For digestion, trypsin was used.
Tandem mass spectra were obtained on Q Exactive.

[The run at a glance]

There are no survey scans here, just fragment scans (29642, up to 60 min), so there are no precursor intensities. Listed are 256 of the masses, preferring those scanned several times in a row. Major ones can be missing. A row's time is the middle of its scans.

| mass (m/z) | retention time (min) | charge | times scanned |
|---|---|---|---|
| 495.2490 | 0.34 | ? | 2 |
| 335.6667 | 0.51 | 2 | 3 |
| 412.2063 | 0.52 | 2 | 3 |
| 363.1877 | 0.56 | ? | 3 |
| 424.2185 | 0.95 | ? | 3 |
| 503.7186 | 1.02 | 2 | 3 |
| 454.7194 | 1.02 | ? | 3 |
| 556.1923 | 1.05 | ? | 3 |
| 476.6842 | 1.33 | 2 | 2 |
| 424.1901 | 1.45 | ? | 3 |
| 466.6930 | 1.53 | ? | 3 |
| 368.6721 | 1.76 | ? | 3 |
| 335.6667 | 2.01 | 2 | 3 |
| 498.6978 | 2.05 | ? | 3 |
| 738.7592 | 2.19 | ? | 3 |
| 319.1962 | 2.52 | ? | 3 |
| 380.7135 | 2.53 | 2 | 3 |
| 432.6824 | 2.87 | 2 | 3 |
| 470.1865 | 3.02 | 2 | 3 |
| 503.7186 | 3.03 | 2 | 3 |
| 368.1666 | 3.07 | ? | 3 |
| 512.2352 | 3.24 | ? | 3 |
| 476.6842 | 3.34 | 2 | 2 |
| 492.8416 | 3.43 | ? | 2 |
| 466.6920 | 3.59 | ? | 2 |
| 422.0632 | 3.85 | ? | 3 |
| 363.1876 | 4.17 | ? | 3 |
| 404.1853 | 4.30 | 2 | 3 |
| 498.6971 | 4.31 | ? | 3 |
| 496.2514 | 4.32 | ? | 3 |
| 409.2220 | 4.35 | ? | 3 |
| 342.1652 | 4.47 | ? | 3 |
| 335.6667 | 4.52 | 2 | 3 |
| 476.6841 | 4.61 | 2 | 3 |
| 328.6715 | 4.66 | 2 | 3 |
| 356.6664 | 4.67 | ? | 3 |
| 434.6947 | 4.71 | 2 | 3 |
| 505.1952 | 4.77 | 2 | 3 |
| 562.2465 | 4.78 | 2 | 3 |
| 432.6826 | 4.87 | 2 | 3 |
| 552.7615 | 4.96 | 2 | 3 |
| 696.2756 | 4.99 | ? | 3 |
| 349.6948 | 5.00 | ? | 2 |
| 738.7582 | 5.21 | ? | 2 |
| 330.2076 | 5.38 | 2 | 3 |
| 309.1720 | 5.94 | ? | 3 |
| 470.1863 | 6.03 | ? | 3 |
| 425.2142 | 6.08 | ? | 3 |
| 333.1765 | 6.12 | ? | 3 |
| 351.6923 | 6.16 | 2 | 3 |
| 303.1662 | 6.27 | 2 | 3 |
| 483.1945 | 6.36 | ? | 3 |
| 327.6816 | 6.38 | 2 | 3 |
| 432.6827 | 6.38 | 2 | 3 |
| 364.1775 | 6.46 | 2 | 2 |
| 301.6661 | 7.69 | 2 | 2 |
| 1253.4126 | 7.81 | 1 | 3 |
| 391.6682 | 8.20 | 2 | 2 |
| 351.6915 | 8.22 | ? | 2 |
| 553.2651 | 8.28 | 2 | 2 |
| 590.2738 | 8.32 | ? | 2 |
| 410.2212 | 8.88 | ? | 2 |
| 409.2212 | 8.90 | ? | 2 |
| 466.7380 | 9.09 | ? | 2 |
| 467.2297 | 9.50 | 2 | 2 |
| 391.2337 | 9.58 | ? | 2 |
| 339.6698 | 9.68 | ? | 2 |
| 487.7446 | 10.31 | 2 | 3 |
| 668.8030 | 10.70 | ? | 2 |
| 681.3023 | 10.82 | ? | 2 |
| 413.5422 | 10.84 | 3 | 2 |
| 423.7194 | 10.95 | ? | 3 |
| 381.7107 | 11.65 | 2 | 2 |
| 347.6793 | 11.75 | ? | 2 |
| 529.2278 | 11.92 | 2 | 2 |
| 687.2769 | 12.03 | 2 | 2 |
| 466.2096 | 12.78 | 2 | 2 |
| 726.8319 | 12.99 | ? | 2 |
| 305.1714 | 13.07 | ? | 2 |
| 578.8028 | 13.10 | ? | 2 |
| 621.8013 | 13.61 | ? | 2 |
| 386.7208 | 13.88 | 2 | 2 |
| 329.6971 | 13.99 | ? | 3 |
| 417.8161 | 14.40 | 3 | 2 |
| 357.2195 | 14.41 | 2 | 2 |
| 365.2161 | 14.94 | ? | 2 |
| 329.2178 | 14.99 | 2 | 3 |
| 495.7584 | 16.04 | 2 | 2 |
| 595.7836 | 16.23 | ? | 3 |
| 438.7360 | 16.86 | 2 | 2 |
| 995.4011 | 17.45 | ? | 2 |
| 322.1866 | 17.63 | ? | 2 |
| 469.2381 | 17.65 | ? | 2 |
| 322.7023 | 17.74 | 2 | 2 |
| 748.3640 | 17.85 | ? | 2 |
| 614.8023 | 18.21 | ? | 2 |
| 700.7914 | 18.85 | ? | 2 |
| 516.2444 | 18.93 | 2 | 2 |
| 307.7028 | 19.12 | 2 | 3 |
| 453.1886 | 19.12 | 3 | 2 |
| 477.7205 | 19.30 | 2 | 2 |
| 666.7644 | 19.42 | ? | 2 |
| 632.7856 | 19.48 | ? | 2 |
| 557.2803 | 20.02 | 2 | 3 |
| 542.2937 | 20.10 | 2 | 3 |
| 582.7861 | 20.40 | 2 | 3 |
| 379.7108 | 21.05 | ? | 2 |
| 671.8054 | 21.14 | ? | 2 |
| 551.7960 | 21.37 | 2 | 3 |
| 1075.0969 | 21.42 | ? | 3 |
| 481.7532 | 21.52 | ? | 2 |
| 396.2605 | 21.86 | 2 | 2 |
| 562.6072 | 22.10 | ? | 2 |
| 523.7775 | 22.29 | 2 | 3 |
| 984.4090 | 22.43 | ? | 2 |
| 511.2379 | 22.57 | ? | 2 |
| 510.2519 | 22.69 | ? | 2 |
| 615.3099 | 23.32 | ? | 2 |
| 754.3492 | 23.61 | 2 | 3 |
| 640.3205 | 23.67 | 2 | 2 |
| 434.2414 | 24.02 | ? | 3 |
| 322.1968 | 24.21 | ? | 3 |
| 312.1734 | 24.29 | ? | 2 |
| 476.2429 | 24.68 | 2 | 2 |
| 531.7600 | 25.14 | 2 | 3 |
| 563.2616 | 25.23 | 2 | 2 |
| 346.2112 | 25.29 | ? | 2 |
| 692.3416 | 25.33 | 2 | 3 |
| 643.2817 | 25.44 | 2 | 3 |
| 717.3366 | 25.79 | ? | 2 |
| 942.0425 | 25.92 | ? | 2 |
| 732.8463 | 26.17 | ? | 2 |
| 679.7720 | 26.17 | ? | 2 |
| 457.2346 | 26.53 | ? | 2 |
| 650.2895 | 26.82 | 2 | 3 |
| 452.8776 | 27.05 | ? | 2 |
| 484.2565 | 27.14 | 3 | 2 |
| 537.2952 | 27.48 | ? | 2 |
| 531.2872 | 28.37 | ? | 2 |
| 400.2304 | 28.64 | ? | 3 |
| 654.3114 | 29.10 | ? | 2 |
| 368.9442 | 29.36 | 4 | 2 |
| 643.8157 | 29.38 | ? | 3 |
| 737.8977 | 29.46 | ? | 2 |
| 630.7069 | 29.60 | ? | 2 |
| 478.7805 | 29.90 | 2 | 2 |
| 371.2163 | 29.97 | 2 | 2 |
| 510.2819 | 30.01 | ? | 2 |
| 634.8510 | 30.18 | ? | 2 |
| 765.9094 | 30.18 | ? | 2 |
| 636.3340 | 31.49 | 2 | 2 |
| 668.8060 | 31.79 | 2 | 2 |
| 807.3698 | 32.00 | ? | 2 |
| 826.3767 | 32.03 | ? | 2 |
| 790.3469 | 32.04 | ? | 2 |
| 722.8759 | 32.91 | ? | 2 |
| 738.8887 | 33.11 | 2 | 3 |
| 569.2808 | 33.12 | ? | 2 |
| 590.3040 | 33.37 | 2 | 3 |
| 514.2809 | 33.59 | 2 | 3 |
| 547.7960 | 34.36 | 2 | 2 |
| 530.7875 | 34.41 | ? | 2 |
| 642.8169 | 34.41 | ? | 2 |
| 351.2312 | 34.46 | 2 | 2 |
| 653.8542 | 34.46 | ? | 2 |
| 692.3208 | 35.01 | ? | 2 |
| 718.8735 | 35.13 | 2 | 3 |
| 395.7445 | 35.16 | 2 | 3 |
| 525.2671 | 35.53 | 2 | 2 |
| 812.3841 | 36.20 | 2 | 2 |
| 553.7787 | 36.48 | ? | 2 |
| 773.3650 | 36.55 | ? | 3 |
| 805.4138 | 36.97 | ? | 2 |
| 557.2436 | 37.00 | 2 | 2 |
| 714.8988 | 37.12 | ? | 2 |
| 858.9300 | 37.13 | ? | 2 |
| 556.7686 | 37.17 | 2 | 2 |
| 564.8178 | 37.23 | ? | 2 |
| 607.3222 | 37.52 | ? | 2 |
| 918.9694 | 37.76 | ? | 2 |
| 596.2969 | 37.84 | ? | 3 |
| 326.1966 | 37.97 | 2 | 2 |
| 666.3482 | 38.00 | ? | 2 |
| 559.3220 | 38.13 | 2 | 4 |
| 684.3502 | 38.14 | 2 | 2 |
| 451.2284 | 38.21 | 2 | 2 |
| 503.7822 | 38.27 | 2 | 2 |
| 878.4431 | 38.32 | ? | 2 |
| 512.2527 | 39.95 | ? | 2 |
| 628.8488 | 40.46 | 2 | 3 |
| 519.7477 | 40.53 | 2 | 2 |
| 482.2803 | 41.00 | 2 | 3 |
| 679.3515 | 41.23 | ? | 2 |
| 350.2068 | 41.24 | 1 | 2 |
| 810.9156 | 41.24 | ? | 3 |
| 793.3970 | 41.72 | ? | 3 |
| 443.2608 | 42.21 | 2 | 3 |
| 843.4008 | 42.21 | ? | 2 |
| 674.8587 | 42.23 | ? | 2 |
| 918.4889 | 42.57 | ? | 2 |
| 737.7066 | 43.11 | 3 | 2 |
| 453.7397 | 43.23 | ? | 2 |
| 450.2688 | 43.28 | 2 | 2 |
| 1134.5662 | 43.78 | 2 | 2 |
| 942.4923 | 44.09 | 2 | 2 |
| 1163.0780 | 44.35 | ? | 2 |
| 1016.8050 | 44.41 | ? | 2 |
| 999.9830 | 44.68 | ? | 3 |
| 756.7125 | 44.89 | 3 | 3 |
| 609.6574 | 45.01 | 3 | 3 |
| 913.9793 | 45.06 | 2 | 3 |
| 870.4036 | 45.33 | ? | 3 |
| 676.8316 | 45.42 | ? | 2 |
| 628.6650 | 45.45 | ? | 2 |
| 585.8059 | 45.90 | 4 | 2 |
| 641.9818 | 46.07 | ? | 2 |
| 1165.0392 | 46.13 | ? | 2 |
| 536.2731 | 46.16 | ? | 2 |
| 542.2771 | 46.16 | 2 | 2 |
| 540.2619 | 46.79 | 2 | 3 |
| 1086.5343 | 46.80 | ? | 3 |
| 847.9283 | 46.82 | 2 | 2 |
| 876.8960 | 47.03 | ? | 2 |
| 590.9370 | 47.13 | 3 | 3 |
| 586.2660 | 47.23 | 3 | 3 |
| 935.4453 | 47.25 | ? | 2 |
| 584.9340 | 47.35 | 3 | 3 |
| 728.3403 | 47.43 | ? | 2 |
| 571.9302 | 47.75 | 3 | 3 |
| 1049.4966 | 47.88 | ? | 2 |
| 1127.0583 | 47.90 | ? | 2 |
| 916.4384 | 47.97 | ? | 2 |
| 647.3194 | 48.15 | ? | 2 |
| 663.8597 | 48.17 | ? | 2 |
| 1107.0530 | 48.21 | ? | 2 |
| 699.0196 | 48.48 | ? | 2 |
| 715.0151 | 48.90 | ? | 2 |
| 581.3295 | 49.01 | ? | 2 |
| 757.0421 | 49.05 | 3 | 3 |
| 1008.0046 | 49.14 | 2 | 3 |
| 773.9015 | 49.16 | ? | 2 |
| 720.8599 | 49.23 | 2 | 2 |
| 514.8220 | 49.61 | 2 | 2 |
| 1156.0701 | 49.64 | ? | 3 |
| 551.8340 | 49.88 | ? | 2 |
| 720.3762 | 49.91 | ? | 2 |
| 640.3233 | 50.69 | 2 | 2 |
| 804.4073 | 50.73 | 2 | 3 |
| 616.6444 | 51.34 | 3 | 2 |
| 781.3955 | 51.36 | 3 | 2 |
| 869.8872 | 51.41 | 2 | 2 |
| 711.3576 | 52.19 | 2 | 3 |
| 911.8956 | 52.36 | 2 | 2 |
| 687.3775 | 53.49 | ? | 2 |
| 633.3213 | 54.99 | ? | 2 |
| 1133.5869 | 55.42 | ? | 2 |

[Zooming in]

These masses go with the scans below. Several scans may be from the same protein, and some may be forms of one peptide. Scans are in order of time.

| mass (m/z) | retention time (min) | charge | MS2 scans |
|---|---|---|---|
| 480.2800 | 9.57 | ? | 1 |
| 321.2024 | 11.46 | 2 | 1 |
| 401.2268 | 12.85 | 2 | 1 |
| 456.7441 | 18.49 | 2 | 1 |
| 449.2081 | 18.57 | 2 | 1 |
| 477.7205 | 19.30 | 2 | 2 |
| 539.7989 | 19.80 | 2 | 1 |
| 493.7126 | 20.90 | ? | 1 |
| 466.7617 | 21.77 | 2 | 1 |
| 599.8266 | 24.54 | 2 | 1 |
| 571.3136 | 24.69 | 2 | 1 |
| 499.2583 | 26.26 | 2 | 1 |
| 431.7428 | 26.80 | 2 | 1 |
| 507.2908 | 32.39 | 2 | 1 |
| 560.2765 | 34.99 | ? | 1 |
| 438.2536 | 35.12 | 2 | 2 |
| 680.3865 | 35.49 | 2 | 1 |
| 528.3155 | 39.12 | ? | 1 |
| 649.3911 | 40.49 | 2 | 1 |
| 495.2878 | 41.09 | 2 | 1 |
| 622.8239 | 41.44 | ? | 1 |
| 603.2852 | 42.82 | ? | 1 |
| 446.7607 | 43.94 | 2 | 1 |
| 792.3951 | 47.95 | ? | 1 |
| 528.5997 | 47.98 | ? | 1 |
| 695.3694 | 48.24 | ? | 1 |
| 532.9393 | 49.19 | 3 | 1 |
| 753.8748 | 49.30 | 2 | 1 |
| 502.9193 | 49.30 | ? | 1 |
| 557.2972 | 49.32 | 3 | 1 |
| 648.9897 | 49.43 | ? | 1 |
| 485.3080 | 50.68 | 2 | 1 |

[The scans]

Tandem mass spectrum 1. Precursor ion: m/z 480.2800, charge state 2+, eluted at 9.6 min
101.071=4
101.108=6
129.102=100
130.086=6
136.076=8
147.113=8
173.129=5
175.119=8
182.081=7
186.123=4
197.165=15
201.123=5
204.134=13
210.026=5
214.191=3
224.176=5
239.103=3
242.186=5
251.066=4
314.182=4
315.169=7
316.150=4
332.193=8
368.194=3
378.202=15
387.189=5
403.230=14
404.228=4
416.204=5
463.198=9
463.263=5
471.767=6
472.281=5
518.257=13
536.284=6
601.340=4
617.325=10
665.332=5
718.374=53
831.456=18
Ranking:
1) KITVDAQGK (firm, 99%)
Peak assignments: 147.113 = y1; 204.134 = y2; 332.193 = y3; 403.230 = y4; 518.257 = y5; 617.325 = y6; 718.374 = y7; 831.456 = y8; 242.186 = b2; 129.102 = y1-H2O; 130.086 = y1-NH3; 186.123 = y2-H2O; 314.182 = y3-H2O; 315.169 = y3-NH3; 224.176 = b2-H2O; 101.108 = a1; 214.191 = a2; 471.767 = p-NH3++; 173.129 = TV-CO internal; 201.123 = TV internal; 316.150 = TVD internal; 387.189 = TVDA internal; 101.071 = imm. Q

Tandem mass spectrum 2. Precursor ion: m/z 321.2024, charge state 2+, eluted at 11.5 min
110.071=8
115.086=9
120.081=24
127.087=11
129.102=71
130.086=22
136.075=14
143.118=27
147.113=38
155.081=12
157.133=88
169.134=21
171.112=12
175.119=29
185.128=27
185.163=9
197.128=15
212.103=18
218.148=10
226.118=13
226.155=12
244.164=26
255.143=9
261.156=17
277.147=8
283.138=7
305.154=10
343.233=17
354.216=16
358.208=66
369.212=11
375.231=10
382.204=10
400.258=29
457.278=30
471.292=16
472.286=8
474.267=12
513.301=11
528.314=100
Ranking:
1) IGAGPVK (firm, 99%)
Peak assignments: 147.113 = y1; 343.233 = y3; 400.258 = y4; 471.292 = y5; 528.314 = y6; 171.112 = b2; 129.102 = y1-H2O; 130.086 = y1-NH3; 143.118 = a2; 226.118 = AGP internal; 283.138 = GAGP internal

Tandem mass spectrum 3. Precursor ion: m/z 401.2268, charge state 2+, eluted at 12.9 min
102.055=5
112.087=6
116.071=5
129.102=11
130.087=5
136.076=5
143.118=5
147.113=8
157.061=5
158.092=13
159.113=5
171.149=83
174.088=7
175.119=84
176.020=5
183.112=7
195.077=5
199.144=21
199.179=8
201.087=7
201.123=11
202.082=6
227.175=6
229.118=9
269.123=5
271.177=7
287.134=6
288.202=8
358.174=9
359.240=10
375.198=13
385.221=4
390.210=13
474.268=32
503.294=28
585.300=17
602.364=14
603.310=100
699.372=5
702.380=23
Ranking:
1) VVEVAER (firm, 99%)
Peak assignments: 175.119 = y1; 375.198 = y3; 474.268 = y4; 603.310 = y5; 702.380 = y6; 199.144 = b2; 158.092 = y1-NH3; 287.134 = y2-NH3; 358.174 = y3-NH3; 585.300 = y5-H2O; 171.149 = a2; 201.087 = AE internal; 201.123 = VE-CO internal; 229.118 = VE internal; 102.055 = imm. E; 112.087 = imm. R-NH3

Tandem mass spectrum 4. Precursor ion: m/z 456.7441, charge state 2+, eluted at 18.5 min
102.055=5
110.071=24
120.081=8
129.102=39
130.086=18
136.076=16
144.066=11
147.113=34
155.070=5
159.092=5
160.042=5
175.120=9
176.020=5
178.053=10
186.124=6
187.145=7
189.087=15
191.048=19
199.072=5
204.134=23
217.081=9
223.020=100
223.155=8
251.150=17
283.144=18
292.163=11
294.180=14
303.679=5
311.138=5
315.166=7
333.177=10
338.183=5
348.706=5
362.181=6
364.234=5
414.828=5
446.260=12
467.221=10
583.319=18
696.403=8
Ranking:
1) DTLHLEGK (firm, 99%)
Peak assignments: 147.113 = y1; 204.134 = y2; 333.177 = y3; 446.260 = y4; 583.319 = y5; 292.163 = y5++; 696.403 = y6; 348.706 = y6++; 217.081 = b2; 467.221 = b4; 129.102 = y1-H2O; 130.086 = y1-NH3; 186.124 = y2-H2O; 315.166 = y3-H2O; 199.072 = b2-H2O; 189.087 = a2; 364.234 = LHL internal; 102.055 = imm. E; 110.071 = imm. H

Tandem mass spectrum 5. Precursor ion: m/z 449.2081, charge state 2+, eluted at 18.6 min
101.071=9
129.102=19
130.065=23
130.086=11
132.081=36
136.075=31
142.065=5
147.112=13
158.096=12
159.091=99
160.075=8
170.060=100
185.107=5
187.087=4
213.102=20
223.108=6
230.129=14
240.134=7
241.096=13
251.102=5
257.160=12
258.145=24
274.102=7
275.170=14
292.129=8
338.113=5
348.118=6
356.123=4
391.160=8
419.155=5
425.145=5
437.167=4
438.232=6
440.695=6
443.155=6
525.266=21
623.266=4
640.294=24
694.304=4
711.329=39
Ranking:
1) WADSYQK (firm, 99%)
Peak assignments: 147.112 = y1; 275.170 = y2; 438.232 = y3; 525.266 = y4; 640.294 = y5; 711.329 = y6; 129.102 = y1-H2O; 130.086 = y1-NH3; 257.160 = y2-H2O; 258.145 = y2-NH3; 623.266 = y5-NH3; 694.304 = y6-NH3; 230.129 = a2; 440.695 = p-NH3++; 223.108 = SY-CO internal; 251.102 = SY internal; 274.102 = ADS internal; 292.129 = YQ internal; 437.167 = ADSY internal; 101.071 = imm. Q; 136.075 = imm. Y; 159.091 = imm. W

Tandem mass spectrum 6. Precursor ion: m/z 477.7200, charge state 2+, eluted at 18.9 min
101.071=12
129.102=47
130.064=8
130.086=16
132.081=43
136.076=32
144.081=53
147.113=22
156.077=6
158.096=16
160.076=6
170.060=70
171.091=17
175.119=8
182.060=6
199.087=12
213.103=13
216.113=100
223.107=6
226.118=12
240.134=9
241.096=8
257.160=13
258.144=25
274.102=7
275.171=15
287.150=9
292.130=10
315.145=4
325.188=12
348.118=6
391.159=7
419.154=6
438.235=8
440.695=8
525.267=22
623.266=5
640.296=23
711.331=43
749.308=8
Relative to scan 5, the neutral mass is about 57.02 Da heavier. The peaks in common include that scan's y1, y2, y3, y4, y5 and y6.
Ranking:
1) [Carbamidomethyl]-WADSYQK (good, 90%)
Peak assignments: 147.113 = y1; 275.171 = y2; 438.235 = y3; 525.267 = y4; 640.296 = y5; 711.331 = y6; 315.145 = b2; 129.102 = y1-H2O; 130.086 = y1-NH3; 257.160 = y2-H2O; 258.144 = y2-NH3; 623.266 = y5-NH3; 216.113 = a1; 287.150 = a2; 274.102 = ADS internal; 292.130 = YQ internal; 101.071 = imm. Q; 136.076 = imm. Y

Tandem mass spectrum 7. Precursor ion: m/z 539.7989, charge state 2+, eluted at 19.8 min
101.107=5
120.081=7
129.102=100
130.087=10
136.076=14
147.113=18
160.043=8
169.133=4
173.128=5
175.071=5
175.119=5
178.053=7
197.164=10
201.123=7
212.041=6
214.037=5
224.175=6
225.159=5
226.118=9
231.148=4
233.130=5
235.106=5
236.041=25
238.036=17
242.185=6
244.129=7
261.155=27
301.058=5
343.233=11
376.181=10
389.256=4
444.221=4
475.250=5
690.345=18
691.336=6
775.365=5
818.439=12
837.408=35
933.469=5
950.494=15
Ranking:
1) KLFGGTVDNK (firm, 99%)
Peak assignments: 147.113 = y1; 261.155 = y2; 376.181 = y3; 475.250 = y4; 690.345 = y7; 837.408 = y8; 950.494 = y9; 242.185 = b2; 389.256 = b3; 818.439 = b8; 129.102 = y1-H2O; 130.087 = y1-NH3; 244.129 = y2-NH3; 933.469 = y9-NH3; 224.175 = b2-H2O; 225.159 = b2-NH3; 101.107 = a1; 173.128 = TV-CO internal; 201.123 = TV internal; 120.081 = imm. F

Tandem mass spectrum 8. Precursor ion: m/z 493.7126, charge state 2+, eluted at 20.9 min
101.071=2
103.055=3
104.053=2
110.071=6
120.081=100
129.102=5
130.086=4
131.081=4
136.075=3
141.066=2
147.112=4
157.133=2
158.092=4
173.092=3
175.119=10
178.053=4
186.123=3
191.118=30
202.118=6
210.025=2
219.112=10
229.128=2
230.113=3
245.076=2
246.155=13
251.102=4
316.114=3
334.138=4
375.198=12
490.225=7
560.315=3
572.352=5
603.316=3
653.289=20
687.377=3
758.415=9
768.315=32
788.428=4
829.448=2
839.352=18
Ranking:
1) FADYDEAR (firm, 99%)
Peak assignments: 175.119 = y1; 246.155 = y2; 375.198 = y3; 490.225 = y4; 653.289 = y5; 768.315 = y6; 839.352 = y7; 219.112 = b2; 334.138 = b3; 158.092 = y1-NH3; 229.128 = y2-NH3; 191.118 = a2; 245.076 = DE internal; 316.114 = DEA internal; 120.081 = imm. F; 136.075 = imm. Y

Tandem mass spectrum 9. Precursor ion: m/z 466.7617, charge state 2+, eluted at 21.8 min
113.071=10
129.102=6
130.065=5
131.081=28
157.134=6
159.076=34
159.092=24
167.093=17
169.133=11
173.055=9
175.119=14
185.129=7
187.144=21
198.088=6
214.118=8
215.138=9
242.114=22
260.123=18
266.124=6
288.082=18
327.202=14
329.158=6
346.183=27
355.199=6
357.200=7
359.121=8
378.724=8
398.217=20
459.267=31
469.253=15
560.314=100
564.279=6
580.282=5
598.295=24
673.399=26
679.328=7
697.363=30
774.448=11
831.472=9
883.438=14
Ranking:
1) TGTITLGNR (firm, 99%)
Peak assignments: 175.119 = y1; 346.183 = y3; 459.267 = y4; 560.314 = y5; 673.399 = y6; 774.448 = y7; 831.472 = y8; 159.076 = b2; 260.123 = b3; 329.158 = y3-NH3; 378.724 = y7-H2O++; 242.114 = b3-H2O; 355.199 = b4-H2O; 131.081 = a2; 187.144 = TI-CO internal; 215.138 = TI internal

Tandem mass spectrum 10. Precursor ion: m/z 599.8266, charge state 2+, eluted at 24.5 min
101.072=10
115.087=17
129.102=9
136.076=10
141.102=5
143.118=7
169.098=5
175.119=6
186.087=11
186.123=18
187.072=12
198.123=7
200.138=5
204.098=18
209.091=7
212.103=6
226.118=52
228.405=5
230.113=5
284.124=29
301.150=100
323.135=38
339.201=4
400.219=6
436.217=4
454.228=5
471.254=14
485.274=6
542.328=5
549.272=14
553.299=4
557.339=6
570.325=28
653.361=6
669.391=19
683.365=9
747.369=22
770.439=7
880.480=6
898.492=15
Ranking:
1) [Carbamidomethyl]-GIKDVVTQPQG (fair, 65%)
2) GIKD[Carbamidomethyl]VVTQPQG (speculative, 5%)
The site of the modification is ambiguous.
Peak assignments, taking the likeliest candidate: 204.098 = y2; 301.150 = y3; 471.254 = b4; 570.325 = b5; 669.391 = b6; 770.439 = b7; 898.492 = b8; 186.087 = y2-H2O; 187.072 = y2-NH3; 284.124 = y3-NH3; 339.201 = b3-NH3; 454.228 = b4-NH3; 553.299 = b5-NH3; 880.480 = b8-H2O; 200.138 = a2; 542.328 = a5; 198.123 = QP-CO internal; 212.103 = TQ-H2O internal; 226.118 = QP internal; 230.113 = TQ internal; 101.072 = imm. Q

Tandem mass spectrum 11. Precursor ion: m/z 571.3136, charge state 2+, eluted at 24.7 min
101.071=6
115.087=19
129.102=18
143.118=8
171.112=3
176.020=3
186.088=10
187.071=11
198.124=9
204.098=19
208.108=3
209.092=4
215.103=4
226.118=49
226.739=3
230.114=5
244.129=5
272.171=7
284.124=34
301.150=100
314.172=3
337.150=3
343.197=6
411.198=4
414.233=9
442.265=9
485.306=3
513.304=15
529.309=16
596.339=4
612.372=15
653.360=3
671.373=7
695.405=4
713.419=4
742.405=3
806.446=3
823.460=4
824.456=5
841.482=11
Ranking:
1) GIKDVVTQPQG (firm, 99%)
Peak assignments: 204.098 = y2; 301.150 = y3; 171.112 = b2; 414.233 = b4; 513.304 = b5; 612.372 = b6; 713.419 = b7; 841.482 = b8; 186.088 = y2-H2O; 187.071 = y2-NH3; 284.124 = y3-NH3; 411.198 = y4-H2O; 695.405 = b7-H2O; 823.460 = b8-H2O; 824.456 = b8-NH3; 143.118 = a2; 485.306 = a5; 198.124 = QP-CO internal; 215.103 = DV internal; 226.118 = QP internal; 230.114 = TQ internal; 244.129 = KD internal; 314.172 = DVV internal; 343.197 = KDV internal; 442.265 = KDVV internal; 101.071 = imm. Q

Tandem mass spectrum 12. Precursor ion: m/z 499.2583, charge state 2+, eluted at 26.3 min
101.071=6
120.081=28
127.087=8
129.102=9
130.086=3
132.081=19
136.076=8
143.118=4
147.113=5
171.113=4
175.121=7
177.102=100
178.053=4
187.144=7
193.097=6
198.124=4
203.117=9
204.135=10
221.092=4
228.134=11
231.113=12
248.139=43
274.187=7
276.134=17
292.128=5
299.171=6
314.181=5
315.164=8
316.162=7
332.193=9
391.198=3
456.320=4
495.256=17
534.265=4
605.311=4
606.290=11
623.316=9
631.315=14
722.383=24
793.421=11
Ranking:
1) [Carbamidomethyl]-FAVQYQGK (good, 85%)
Peak assignments: 147.113 = y1; 204.135 = y2; 332.193 = y3; 495.256 = y4; 623.316 = y5; 722.383 = y6; 793.421 = y7; 276.134 = b2; 129.102 = y1-H2O; 130.086 = y1-NH3; 314.181 = y3-H2O; 315.164 = y3-NH3; 606.290 = y5-NH3; 177.102 = a1; 248.139 = a2; 143.118 = AV-CO internal; 171.113 = AV internal; 228.134 = VQ internal; 292.128 = QY internal; 299.171 = AVQ internal; 391.198 = VQY internal; 101.071 = imm. Q; 120.081 = imm. F; 136.076 = imm. Y

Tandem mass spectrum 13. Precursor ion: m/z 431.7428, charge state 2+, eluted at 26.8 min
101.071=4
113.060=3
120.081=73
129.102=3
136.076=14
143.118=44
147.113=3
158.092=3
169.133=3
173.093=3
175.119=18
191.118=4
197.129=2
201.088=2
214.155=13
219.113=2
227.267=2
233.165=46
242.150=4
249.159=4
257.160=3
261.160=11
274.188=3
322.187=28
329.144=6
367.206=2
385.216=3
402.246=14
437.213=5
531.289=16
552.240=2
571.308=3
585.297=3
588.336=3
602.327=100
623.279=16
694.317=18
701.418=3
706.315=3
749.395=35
Ranking:
1) LFAEQVR (good, 95%)
Peak assignments: 175.119 = y1; 274.188 = y2; 402.246 = y3; 531.289 = y4; 602.327 = y5; 749.395 = y6; 261.160 = b2; 158.092 = y1-NH3; 257.160 = y2-NH3; 385.216 = y3-NH3; 585.297 = y5-NH3; 233.165 = a2; 173.093 = AE-CO internal; 191.118 = FA-CO internal; 201.088 = AE internal; 219.113 = FA internal; 329.144 = AEQ internal; 101.071 = imm. Q; 120.081 = imm. F

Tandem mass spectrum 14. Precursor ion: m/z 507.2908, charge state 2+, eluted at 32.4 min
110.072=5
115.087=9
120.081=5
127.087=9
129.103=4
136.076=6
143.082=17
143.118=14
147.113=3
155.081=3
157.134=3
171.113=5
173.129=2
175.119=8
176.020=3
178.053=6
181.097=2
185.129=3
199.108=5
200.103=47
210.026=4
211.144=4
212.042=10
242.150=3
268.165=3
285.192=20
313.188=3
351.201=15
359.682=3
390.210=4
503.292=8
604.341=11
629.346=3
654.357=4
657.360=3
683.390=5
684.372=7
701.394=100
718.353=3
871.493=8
Ranking:
1) AAGLPTLTNR (firm, 99%)
Peak assignments: 175.119 = y1; 390.210 = y3; 503.292 = y4; 604.341 = y5; 701.394 = y6; 351.201 = y6++; 871.493 = y8; 143.082 = b2; 200.103 = b3; 313.188 = b4; 683.390 = y6-H2O; 684.372 = y6-NH3; 115.087 = a2; 285.192 = a4; 143.118 = GL-CO internal; 171.113 = GL internal; 181.097 = PT-H2O internal; 199.108 = PT internal; 211.144 = LP internal; 242.150 = AGL internal; 268.165 = GLP internal

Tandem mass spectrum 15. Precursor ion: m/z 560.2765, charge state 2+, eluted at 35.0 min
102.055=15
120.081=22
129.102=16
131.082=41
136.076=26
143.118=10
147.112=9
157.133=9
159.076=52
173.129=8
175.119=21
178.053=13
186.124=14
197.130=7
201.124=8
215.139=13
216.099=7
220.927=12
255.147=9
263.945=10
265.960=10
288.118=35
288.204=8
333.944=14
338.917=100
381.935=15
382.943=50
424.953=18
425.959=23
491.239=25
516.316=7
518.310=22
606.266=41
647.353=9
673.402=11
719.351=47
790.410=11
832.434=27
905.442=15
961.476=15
Ranking:
1) SAELLDNMAR (firm, 99%)
Peak assignments: 175.119 = y1; 491.239 = y4; 606.266 = y5; 719.351 = y6; 832.434 = y7; 961.476 = y8; 159.076 = b2; 288.118 = b3; 131.082 = a2; 102.055 = imm. E

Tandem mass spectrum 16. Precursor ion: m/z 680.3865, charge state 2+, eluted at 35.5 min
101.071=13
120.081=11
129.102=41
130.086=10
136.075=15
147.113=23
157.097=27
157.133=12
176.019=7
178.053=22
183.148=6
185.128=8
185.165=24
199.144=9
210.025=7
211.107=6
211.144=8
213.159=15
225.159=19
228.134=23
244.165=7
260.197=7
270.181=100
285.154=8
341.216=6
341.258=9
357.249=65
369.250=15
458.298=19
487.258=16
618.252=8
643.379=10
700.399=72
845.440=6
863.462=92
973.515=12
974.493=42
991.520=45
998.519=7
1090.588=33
Ranking:
1) GVIVQYGGQTPLK (firm, 99%)
Peak assignments: 147.113 = y1; 260.197 = y2; 357.249 = y3; 458.298 = y4; 643.379 = y6; 700.399 = y7; 863.462 = y8; 991.520 = y9; 1090.588 = y10; 157.097 = b2; 270.181 = b3; 369.250 = b4; 130.086 = y1-NH3; 973.515 = y9-H2O; 974.493 = y9-NH3; 487.258 = y9-H2O++; 129.102 = a2; 183.148 = PL-CO internal; 185.165 = VI-CO internal; 211.144 = PL internal; 213.159 = VI internal; 228.134 = VQ internal; 341.216 = IVQ internal; 101.071 = imm. Q; 136.075 = imm. Y

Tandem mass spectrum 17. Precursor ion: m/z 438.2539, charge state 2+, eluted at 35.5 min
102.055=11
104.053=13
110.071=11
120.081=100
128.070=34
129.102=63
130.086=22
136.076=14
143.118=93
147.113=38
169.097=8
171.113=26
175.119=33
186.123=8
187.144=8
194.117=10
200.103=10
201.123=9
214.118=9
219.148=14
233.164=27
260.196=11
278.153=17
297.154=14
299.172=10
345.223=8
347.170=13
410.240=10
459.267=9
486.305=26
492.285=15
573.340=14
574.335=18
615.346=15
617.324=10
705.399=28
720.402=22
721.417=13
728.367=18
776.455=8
Ranking:
1) GLNVTIMK (fair, 75%)
Peak assignments: 147.113 = y1; 278.153 = y2; 492.285 = y4; 705.399 = y6; 171.113 = b2; 129.102 = y1-H2O; 130.086 = y1-NH3; 573.340 = y5-H2O; 143.118 = a2; 104.053 = imm. M

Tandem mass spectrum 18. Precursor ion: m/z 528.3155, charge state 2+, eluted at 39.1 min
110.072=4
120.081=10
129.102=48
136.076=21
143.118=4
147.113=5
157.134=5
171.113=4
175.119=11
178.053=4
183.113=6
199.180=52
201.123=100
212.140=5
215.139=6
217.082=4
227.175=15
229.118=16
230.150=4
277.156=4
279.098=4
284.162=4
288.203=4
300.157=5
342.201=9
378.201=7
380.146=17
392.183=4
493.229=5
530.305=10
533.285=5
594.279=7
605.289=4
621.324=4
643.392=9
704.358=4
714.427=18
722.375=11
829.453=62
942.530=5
Ranking:
1) LIDAINQLR (firm, 99%)
Peak assignments: 175.119 = y1; 288.203 = y2; 530.305 = y4; 643.392 = y5; 714.427 = y6; 829.453 = y7; 942.530 = y8; 227.175 = b2; 342.201 = b3; 199.180 = a2; 300.157 = IDA internal

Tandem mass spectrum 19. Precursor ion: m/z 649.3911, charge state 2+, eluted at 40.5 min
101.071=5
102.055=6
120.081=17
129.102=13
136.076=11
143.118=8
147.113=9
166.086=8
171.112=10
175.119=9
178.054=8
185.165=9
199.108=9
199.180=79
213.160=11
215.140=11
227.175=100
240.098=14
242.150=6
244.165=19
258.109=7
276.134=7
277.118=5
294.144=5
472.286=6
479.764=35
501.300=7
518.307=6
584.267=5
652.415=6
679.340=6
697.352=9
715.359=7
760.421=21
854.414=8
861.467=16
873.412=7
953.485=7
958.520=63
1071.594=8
Ranking:
1) ILLPTSTAGSLPK (firm, 99%)
Peak assignments: 147.113 = y1; 244.165 = y2; 501.300 = y5; 760.421 = y8; 861.467 = y9; 958.520 = y10; 479.764 = y10++; 1071.594 = y11; 227.175 = b2; 129.102 = y1-H2O; 199.180 = a2; 171.112 = PT-CO internal; 199.108 = PT internal

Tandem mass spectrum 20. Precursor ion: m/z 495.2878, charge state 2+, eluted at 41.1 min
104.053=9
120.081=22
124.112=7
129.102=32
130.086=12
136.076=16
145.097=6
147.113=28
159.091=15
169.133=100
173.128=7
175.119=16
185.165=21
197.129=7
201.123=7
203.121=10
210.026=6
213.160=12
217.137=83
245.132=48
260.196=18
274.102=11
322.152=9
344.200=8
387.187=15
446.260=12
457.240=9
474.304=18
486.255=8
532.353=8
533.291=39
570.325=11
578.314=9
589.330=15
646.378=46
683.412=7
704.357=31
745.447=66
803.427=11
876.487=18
Ranking:
1) LMVLSGELK (firm, 99%)
Peak assignments: 147.113 = y1; 260.196 = y2; 446.260 = y4; 533.291 = y5; 646.378 = y6; 745.447 = y7; 876.487 = y8; 245.132 = b2; 344.200 = b3; 129.102 = y1-H2O; 130.086 = y1-NH3; 217.137 = a2; 173.128 = LS-CO internal; 185.165 = VL-CO internal; 201.123 = LS internal; 213.160 = VL internal; 274.102 = SGE internal; 387.187 = LSGE internal; 104.053 = imm. M
Looks chimeric with: DKNVLLVDDSIVR [z=3] - 175.119 = y1; 457.240 = b4; 474.304 = y4; 570.325 = b5; 589.330 = y5; 683.412 = b6; 704.357 = y6; 803.427 = y7

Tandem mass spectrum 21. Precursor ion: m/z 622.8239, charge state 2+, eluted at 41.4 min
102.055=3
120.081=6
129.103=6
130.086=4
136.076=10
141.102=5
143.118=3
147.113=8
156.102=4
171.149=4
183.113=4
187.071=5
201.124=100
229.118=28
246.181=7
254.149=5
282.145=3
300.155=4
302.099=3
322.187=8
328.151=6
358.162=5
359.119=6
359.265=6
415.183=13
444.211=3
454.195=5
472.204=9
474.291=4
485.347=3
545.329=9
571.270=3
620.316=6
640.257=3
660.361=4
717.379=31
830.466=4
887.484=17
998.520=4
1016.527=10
Ranking:
1) DIEGIGDADLVK (firm, 99%)
Peak assignments: 147.113 = y1; 246.181 = y2; 359.265 = y3; 474.291 = y4; 545.329 = y5; 660.361 = y6; 717.379 = y7; 830.466 = y8; 887.484 = y9; 1016.527 = y10; 229.118 = b2; 358.162 = b3; 415.183 = b4; 129.103 = y1-H2O; 130.086 = y1-NH3; 998.520 = y10-H2O; 201.124 = a2; 187.071 = EG internal; 282.145 = IEG-H2O internal; 300.155 = IEG internal; 302.099 = DAD internal; 359.119 = GDAD internal; 102.055 = imm. E

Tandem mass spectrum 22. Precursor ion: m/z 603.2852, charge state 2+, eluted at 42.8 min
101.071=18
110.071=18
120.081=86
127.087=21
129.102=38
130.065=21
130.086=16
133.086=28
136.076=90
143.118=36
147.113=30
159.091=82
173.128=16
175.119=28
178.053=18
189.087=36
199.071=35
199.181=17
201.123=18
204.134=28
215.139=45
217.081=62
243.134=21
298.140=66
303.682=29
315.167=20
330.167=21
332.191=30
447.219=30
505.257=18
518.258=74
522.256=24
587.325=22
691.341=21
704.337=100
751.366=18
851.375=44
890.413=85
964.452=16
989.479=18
Ranking:
1) DTVWWADQGK (firm, 99%)
Peak assignments: 147.113 = y1; 204.134 = y2; 332.191 = y3; 447.219 = y4; 518.258 = y5; 704.337 = y6; 890.413 = y7; 989.479 = y8; 217.081 = b2; 129.102 = y1-H2O; 130.086 = y1-NH3; 315.167 = y3-NH3; 199.071 = b2-H2O; 298.140 = b3-H2O; 189.087 = a2; 173.128 = TV-CO internal; 201.123 = TV internal; 101.071 = imm. Q; 159.091 = imm. W

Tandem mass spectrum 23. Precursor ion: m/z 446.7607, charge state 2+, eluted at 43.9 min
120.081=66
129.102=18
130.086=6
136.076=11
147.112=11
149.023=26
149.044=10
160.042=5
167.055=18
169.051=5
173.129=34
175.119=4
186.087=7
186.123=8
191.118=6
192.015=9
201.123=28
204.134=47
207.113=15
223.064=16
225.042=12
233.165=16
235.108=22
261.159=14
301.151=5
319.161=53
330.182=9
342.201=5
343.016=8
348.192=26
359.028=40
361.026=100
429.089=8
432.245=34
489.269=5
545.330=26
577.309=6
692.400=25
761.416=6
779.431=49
Ranking:
1) ISFLLDGK (firm, 99%)
Peak assignments: 147.112 = y1; 204.134 = y2; 319.161 = y3; 432.245 = y4; 545.330 = y5; 692.400 = y6; 779.431 = y7; 201.123 = b2; 348.192 = b3; 129.102 = y1-H2O; 130.086 = y1-NH3; 186.123 = y2-H2O; 301.151 = y3-H2O; 761.416 = y7-H2O; 330.182 = b3-H2O; 173.129 = a2; 207.113 = SF-CO internal; 233.165 = FL-CO internal; 235.108 = SF internal; 261.159 = FL internal; 342.201 = LLD internal; 489.269 = FLLD internal; 120.081 = imm. F

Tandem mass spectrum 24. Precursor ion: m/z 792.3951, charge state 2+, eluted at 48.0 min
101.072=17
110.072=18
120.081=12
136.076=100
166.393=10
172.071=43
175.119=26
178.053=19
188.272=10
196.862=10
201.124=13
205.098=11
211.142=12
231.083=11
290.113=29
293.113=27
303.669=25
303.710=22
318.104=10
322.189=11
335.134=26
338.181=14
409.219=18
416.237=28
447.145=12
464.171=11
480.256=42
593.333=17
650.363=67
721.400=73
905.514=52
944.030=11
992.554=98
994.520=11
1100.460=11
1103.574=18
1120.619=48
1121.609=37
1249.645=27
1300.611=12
Ranking:
1) GNYEQSLAAGIAAYR (firm, 99%)
Peak assignments: 175.119 = y1; 338.181 = y2; 409.219 = y3; 480.256 = y4; 593.333 = y5; 650.363 = y6; 721.400 = y7; 905.514 = y9; 992.554 = y10; 1120.619 = y11; 1249.645 = y12; 172.071 = b2; 335.134 = b3; 464.171 = b4; 1103.574 = y11-NH3; 318.104 = b3-NH3; 447.145 = b4-NH3; 201.124 = SL internal; 293.113 = YE internal; 101.072 = imm. Q; 136.076 = imm. Y

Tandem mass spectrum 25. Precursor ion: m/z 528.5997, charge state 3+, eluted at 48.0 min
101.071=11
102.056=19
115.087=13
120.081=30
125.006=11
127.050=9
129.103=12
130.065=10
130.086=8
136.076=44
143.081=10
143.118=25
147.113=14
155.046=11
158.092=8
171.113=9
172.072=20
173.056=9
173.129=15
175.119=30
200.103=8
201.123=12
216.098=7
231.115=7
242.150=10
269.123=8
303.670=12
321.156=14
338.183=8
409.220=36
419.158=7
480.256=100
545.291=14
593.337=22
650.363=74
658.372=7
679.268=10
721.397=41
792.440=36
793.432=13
The same neutral mass as scan 24, at another charge and at about the same time. Shared peaks include that scan's b2, y1, y2, y3, y4, y5, y6 and y7.
Ranking:
1) GNYEQSLAAGIAAYR (firm, 99%)
Peak assignments: 175.119 = y1; 338.183 = y2; 409.220 = y3; 480.256 = y4; 593.337 = y5; 650.363 = y6; 721.397 = y7; 792.440 = y8; 172.072 = b2; 679.268 = b6; 158.092 = y1-NH3; 321.156 = y2-NH3; 155.046 = b2-NH3; 115.087 = AA-CO internal; 143.081 = AA internal; 143.118 = GI-CO internal; 171.113 = GI internal; 173.129 = SL-CO internal; 200.103 = AAG internal; 201.123 = SL internal; 216.098 = QS internal; 242.150 = AGI internal; 101.071 = imm. Q; 102.056 = imm. E; 136.076 = imm. Y

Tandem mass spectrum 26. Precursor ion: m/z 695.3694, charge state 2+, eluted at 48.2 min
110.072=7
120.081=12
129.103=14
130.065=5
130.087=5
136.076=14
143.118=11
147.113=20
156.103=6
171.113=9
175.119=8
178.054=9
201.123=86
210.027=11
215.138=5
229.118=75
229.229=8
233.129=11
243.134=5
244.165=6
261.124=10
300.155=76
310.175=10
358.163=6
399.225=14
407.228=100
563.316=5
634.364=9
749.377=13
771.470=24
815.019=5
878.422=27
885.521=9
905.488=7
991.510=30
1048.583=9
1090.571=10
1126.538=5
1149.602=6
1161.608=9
Ranking:
1) DIAVLEDAGVPYK (firm, 99%)
Peak assignments: 147.113 = y1; 310.175 = y2; 407.228 = y3; 563.316 = y5; 634.364 = y6; 749.377 = y7; 878.422 = y8; 991.510 = y9; 1090.571 = y10; 1161.608 = y11; 229.118 = b2; 300.155 = b3; 399.225 = b4; 129.103 = y1-H2O; 130.087 = y1-NH3; 201.123 = a2; 143.118 = AV-CO internal; 171.113 = AV internal; 215.138 = LE-CO internal; 233.129 = PY-CO internal; 243.134 = LE internal; 261.124 = PY internal; 358.163 = LED internal; 136.076 = imm. Y

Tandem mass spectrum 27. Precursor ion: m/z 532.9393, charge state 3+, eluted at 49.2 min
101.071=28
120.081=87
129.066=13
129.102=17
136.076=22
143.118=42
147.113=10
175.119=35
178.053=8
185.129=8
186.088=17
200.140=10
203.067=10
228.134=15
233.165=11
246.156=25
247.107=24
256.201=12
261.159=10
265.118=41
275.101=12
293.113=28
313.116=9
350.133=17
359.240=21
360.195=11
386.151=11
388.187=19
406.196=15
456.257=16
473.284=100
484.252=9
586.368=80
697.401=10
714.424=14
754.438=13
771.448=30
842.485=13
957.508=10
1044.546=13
Ranking:
1) EYIFSDAGQINLAR (firm, 99%)
Peak assignments: 175.119 = y1; 246.156 = y2; 359.240 = y3; 473.284 = y4; 586.368 = y5; 714.424 = y6; 771.448 = y7; 842.485 = y8; 957.508 = y9; 1044.546 = y10; 293.113 = b2; 406.196 = b3; 456.257 = y4-NH3; 697.401 = y6-NH3; 275.101 = b2-H2O; 388.187 = b3-H2O; 265.118 = a2; 129.066 = AG internal; 185.129 = LA internal; 186.088 = GQ internal; 200.140 = IN-CO internal; 203.067 = SD internal; 228.134 = IN internal; 233.165 = IF-CO internal; 261.159 = IF internal; 350.133 = FSD internal; 101.071 = imm. Q; 120.081 = imm. F; 136.076 = imm. Y

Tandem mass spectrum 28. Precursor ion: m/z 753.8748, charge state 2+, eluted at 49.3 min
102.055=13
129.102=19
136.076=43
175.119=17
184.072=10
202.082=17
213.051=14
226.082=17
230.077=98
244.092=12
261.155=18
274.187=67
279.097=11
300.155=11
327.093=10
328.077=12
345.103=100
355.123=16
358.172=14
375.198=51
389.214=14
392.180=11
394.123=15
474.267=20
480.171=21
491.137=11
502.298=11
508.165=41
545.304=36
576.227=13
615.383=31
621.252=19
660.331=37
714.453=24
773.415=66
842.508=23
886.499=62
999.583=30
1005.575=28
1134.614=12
Ranking:
1) NDDYLILDAVNNK (firm, 99%)
Peak assignments: 261.155 = y2; 375.198 = y3; 474.267 = y4; 545.304 = y5; 660.331 = y6; 773.415 = y7; 886.499 = y8; 999.583 = y9; 230.077 = b2; 345.103 = b3; 508.165 = b4; 621.252 = b5; 129.102 = y1-H2O; 358.172 = y3-NH3; 213.051 = b2-NH3; 327.093 = b3-H2O; 328.077 = b3-NH3; 491.137 = b4-NH3; 202.082 = a2; 480.171 = a4; 279.097 = DY internal; 300.155 = LDA internal; 392.180 = DYL internal; 394.123 = DDY internal; 136.076 = imm. Y

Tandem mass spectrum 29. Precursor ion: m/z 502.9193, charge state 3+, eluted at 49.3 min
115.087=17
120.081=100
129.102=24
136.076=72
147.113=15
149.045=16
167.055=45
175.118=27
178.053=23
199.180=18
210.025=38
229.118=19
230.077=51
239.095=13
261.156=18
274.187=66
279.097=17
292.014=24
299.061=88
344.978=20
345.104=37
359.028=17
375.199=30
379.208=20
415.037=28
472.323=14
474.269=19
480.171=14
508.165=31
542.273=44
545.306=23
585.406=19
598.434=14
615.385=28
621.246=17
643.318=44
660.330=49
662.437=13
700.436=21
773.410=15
The same neutral mass as scan 28, in a different charge state and at about the same time. Recurring here: that scan's b4, b5, y2, y3, y4, y5, y6 and y7.
Ranking:
1) NDDYLILDAVNNK (firm, 99%)
Peak assignments: 147.113 = y1; 261.156 = y2; 375.199 = y3; 474.269 = y4; 545.306 = y5; 660.330 = y6; 773.410 = y7; 230.077 = b2; 345.104 = b3; 508.165 = b4; 621.246 = b5; 129.102 = y1-H2O; 480.171 = a4; 136.076 = imm. Y

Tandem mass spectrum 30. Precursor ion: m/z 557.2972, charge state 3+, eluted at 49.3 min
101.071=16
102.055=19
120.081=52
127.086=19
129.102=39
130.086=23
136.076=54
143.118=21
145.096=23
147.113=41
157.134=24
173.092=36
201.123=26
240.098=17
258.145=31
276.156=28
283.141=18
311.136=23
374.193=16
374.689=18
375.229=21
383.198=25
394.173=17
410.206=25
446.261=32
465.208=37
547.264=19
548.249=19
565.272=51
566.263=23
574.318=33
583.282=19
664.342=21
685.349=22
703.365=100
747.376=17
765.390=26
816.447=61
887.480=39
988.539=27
Ranking:
1) QPANATVATIEQAVEK (firm, 98%)
Peak assignments: 147.113 = y1; 276.156 = y2; 375.229 = y3; 446.261 = y4; 574.318 = y5; 703.365 = y6; 816.447 = y7; 988.539 = y9; 583.282 = b6; 129.102 = y1-H2O; 130.086 = y1-NH3; 258.145 = y2-H2O; 685.349 = y6-H2O; 394.173 = b4-NH3; 465.208 = b5-NH3; 565.272 = b6-H2O; 566.263 = b6-NH3; 664.342 = b7-H2O; 101.071 = a1; 145.096 = AT-CO internal; 173.092 = AT internal; 201.123 = TV internal; 283.141 = PAN internal; 102.055 = imm. E

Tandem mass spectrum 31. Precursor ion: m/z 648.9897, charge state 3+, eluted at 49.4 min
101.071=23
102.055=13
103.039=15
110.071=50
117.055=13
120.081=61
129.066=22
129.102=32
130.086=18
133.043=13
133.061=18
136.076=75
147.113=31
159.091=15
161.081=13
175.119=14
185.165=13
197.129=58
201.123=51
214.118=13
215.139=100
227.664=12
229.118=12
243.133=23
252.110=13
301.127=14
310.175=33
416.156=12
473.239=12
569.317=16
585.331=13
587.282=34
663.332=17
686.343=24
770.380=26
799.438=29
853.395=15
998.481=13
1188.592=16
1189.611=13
Ranking:
1) EIVDYHNFQLVNYYK (firm, 99%)
Peak assignments: 147.113 = y1; 310.175 = y2; 473.239 = y3; 587.282 = y4; 686.343 = y5; 799.438 = y6; 1188.592 = y9; 663.332 = y10++; 243.133 = b2; 129.102 = y1-H2O; 130.086 = y1-NH3; 102.055 = a1; 215.139 = a2; 214.118 = VN internal; 252.110 = HN internal; 301.127 = YH internal; 416.156 = DYH internal; 101.071 = imm. Q; 110.071 = imm. H; 120.081 = imm. F; 136.076 = imm. Y

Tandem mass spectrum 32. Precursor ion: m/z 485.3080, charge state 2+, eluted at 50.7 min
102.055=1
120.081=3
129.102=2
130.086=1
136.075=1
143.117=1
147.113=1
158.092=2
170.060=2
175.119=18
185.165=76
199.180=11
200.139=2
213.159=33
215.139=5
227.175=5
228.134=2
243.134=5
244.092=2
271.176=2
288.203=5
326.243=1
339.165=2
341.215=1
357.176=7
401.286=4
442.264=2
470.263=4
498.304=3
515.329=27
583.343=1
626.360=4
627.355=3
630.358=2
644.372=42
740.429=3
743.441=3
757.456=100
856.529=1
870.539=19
Ranking:
1) VLLENLLR (firm, 99%)
Peak assignments: 175.119 = y1; 288.203 = y2; 401.286 = y3; 515.329 = y4; 644.372 = y5; 757.456 = y6; 870.539 = y7; 213.159 = b2; 326.243 = b3; 158.092 = y1-NH3; 271.176 = y2-NH3; 498.304 = y4-NH3; 626.360 = y5-H2O; 740.429 = y6-NH3; 185.165 = a2; 199.180 = LL-CO internal; 200.139 = NL-CO internal; 215.139 = LE-CO internal; 227.175 = LL internal; 228.134 = NL internal; 243.134 = LE internal; 244.092 = EN internal; 339.165 = LEN-H2O internal; 341.215 = NLL internal; 357.176 = LEN internal; 470.263 = LLEN internal; 102.055 = imm. E

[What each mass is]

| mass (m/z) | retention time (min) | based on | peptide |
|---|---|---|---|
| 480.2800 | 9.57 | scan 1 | KITVDAQGK |
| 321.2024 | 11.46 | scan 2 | IGAGPVK |
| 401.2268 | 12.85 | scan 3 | VVEVAER |
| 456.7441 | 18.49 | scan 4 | DTLHLEGK |
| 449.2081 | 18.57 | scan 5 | WADSYQK |
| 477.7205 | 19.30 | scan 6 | [Carbamidomethyl]-WADSYQK |
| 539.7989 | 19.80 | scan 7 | KLFGGTVDNK |
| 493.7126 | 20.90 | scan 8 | FADYDEAR |
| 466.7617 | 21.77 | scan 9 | TGTITLGNR |
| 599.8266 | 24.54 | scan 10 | [Carbamidomethyl]-GIKDVVTQPQG (uncertain) |
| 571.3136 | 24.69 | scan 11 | GIKDVVTQPQG |
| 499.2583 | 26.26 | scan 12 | [Carbamidomethyl]-FAVQYQGK |
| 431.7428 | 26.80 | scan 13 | LFAEQVR |
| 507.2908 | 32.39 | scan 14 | AAGLPTLTNR |
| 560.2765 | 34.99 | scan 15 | SAELLDNMAR |
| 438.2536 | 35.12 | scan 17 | GLNVTIMK (uncertain) |
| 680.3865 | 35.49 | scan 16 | GVIVQYGGQTPLK |
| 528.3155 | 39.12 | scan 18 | LIDAINQLR |
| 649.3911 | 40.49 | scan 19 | ILLPTSTAGSLPK |
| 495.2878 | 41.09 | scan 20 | LMVLSGELK |
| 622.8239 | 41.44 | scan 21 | DIEGIGDADLVK |
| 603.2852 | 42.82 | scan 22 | DTVWWADQGK |
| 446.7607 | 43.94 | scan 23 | ISFLLDGK |
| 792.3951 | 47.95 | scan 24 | GNYEQSLAAGIAAYR |
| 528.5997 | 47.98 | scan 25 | GNYEQSLAAGIAAYR |
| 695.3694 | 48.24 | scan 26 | DIAVLEDAGVPYK |
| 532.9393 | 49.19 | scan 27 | EYIFSDAGQINLAR |
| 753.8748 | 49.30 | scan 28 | NDDYLILDAVNNK |
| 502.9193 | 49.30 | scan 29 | NDDYLILDAVNNK |
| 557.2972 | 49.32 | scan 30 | QPANATVATIEQAVEK |
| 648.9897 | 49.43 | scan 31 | EIVDYHNFQLVNYYK |
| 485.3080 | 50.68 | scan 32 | VLLENLLR |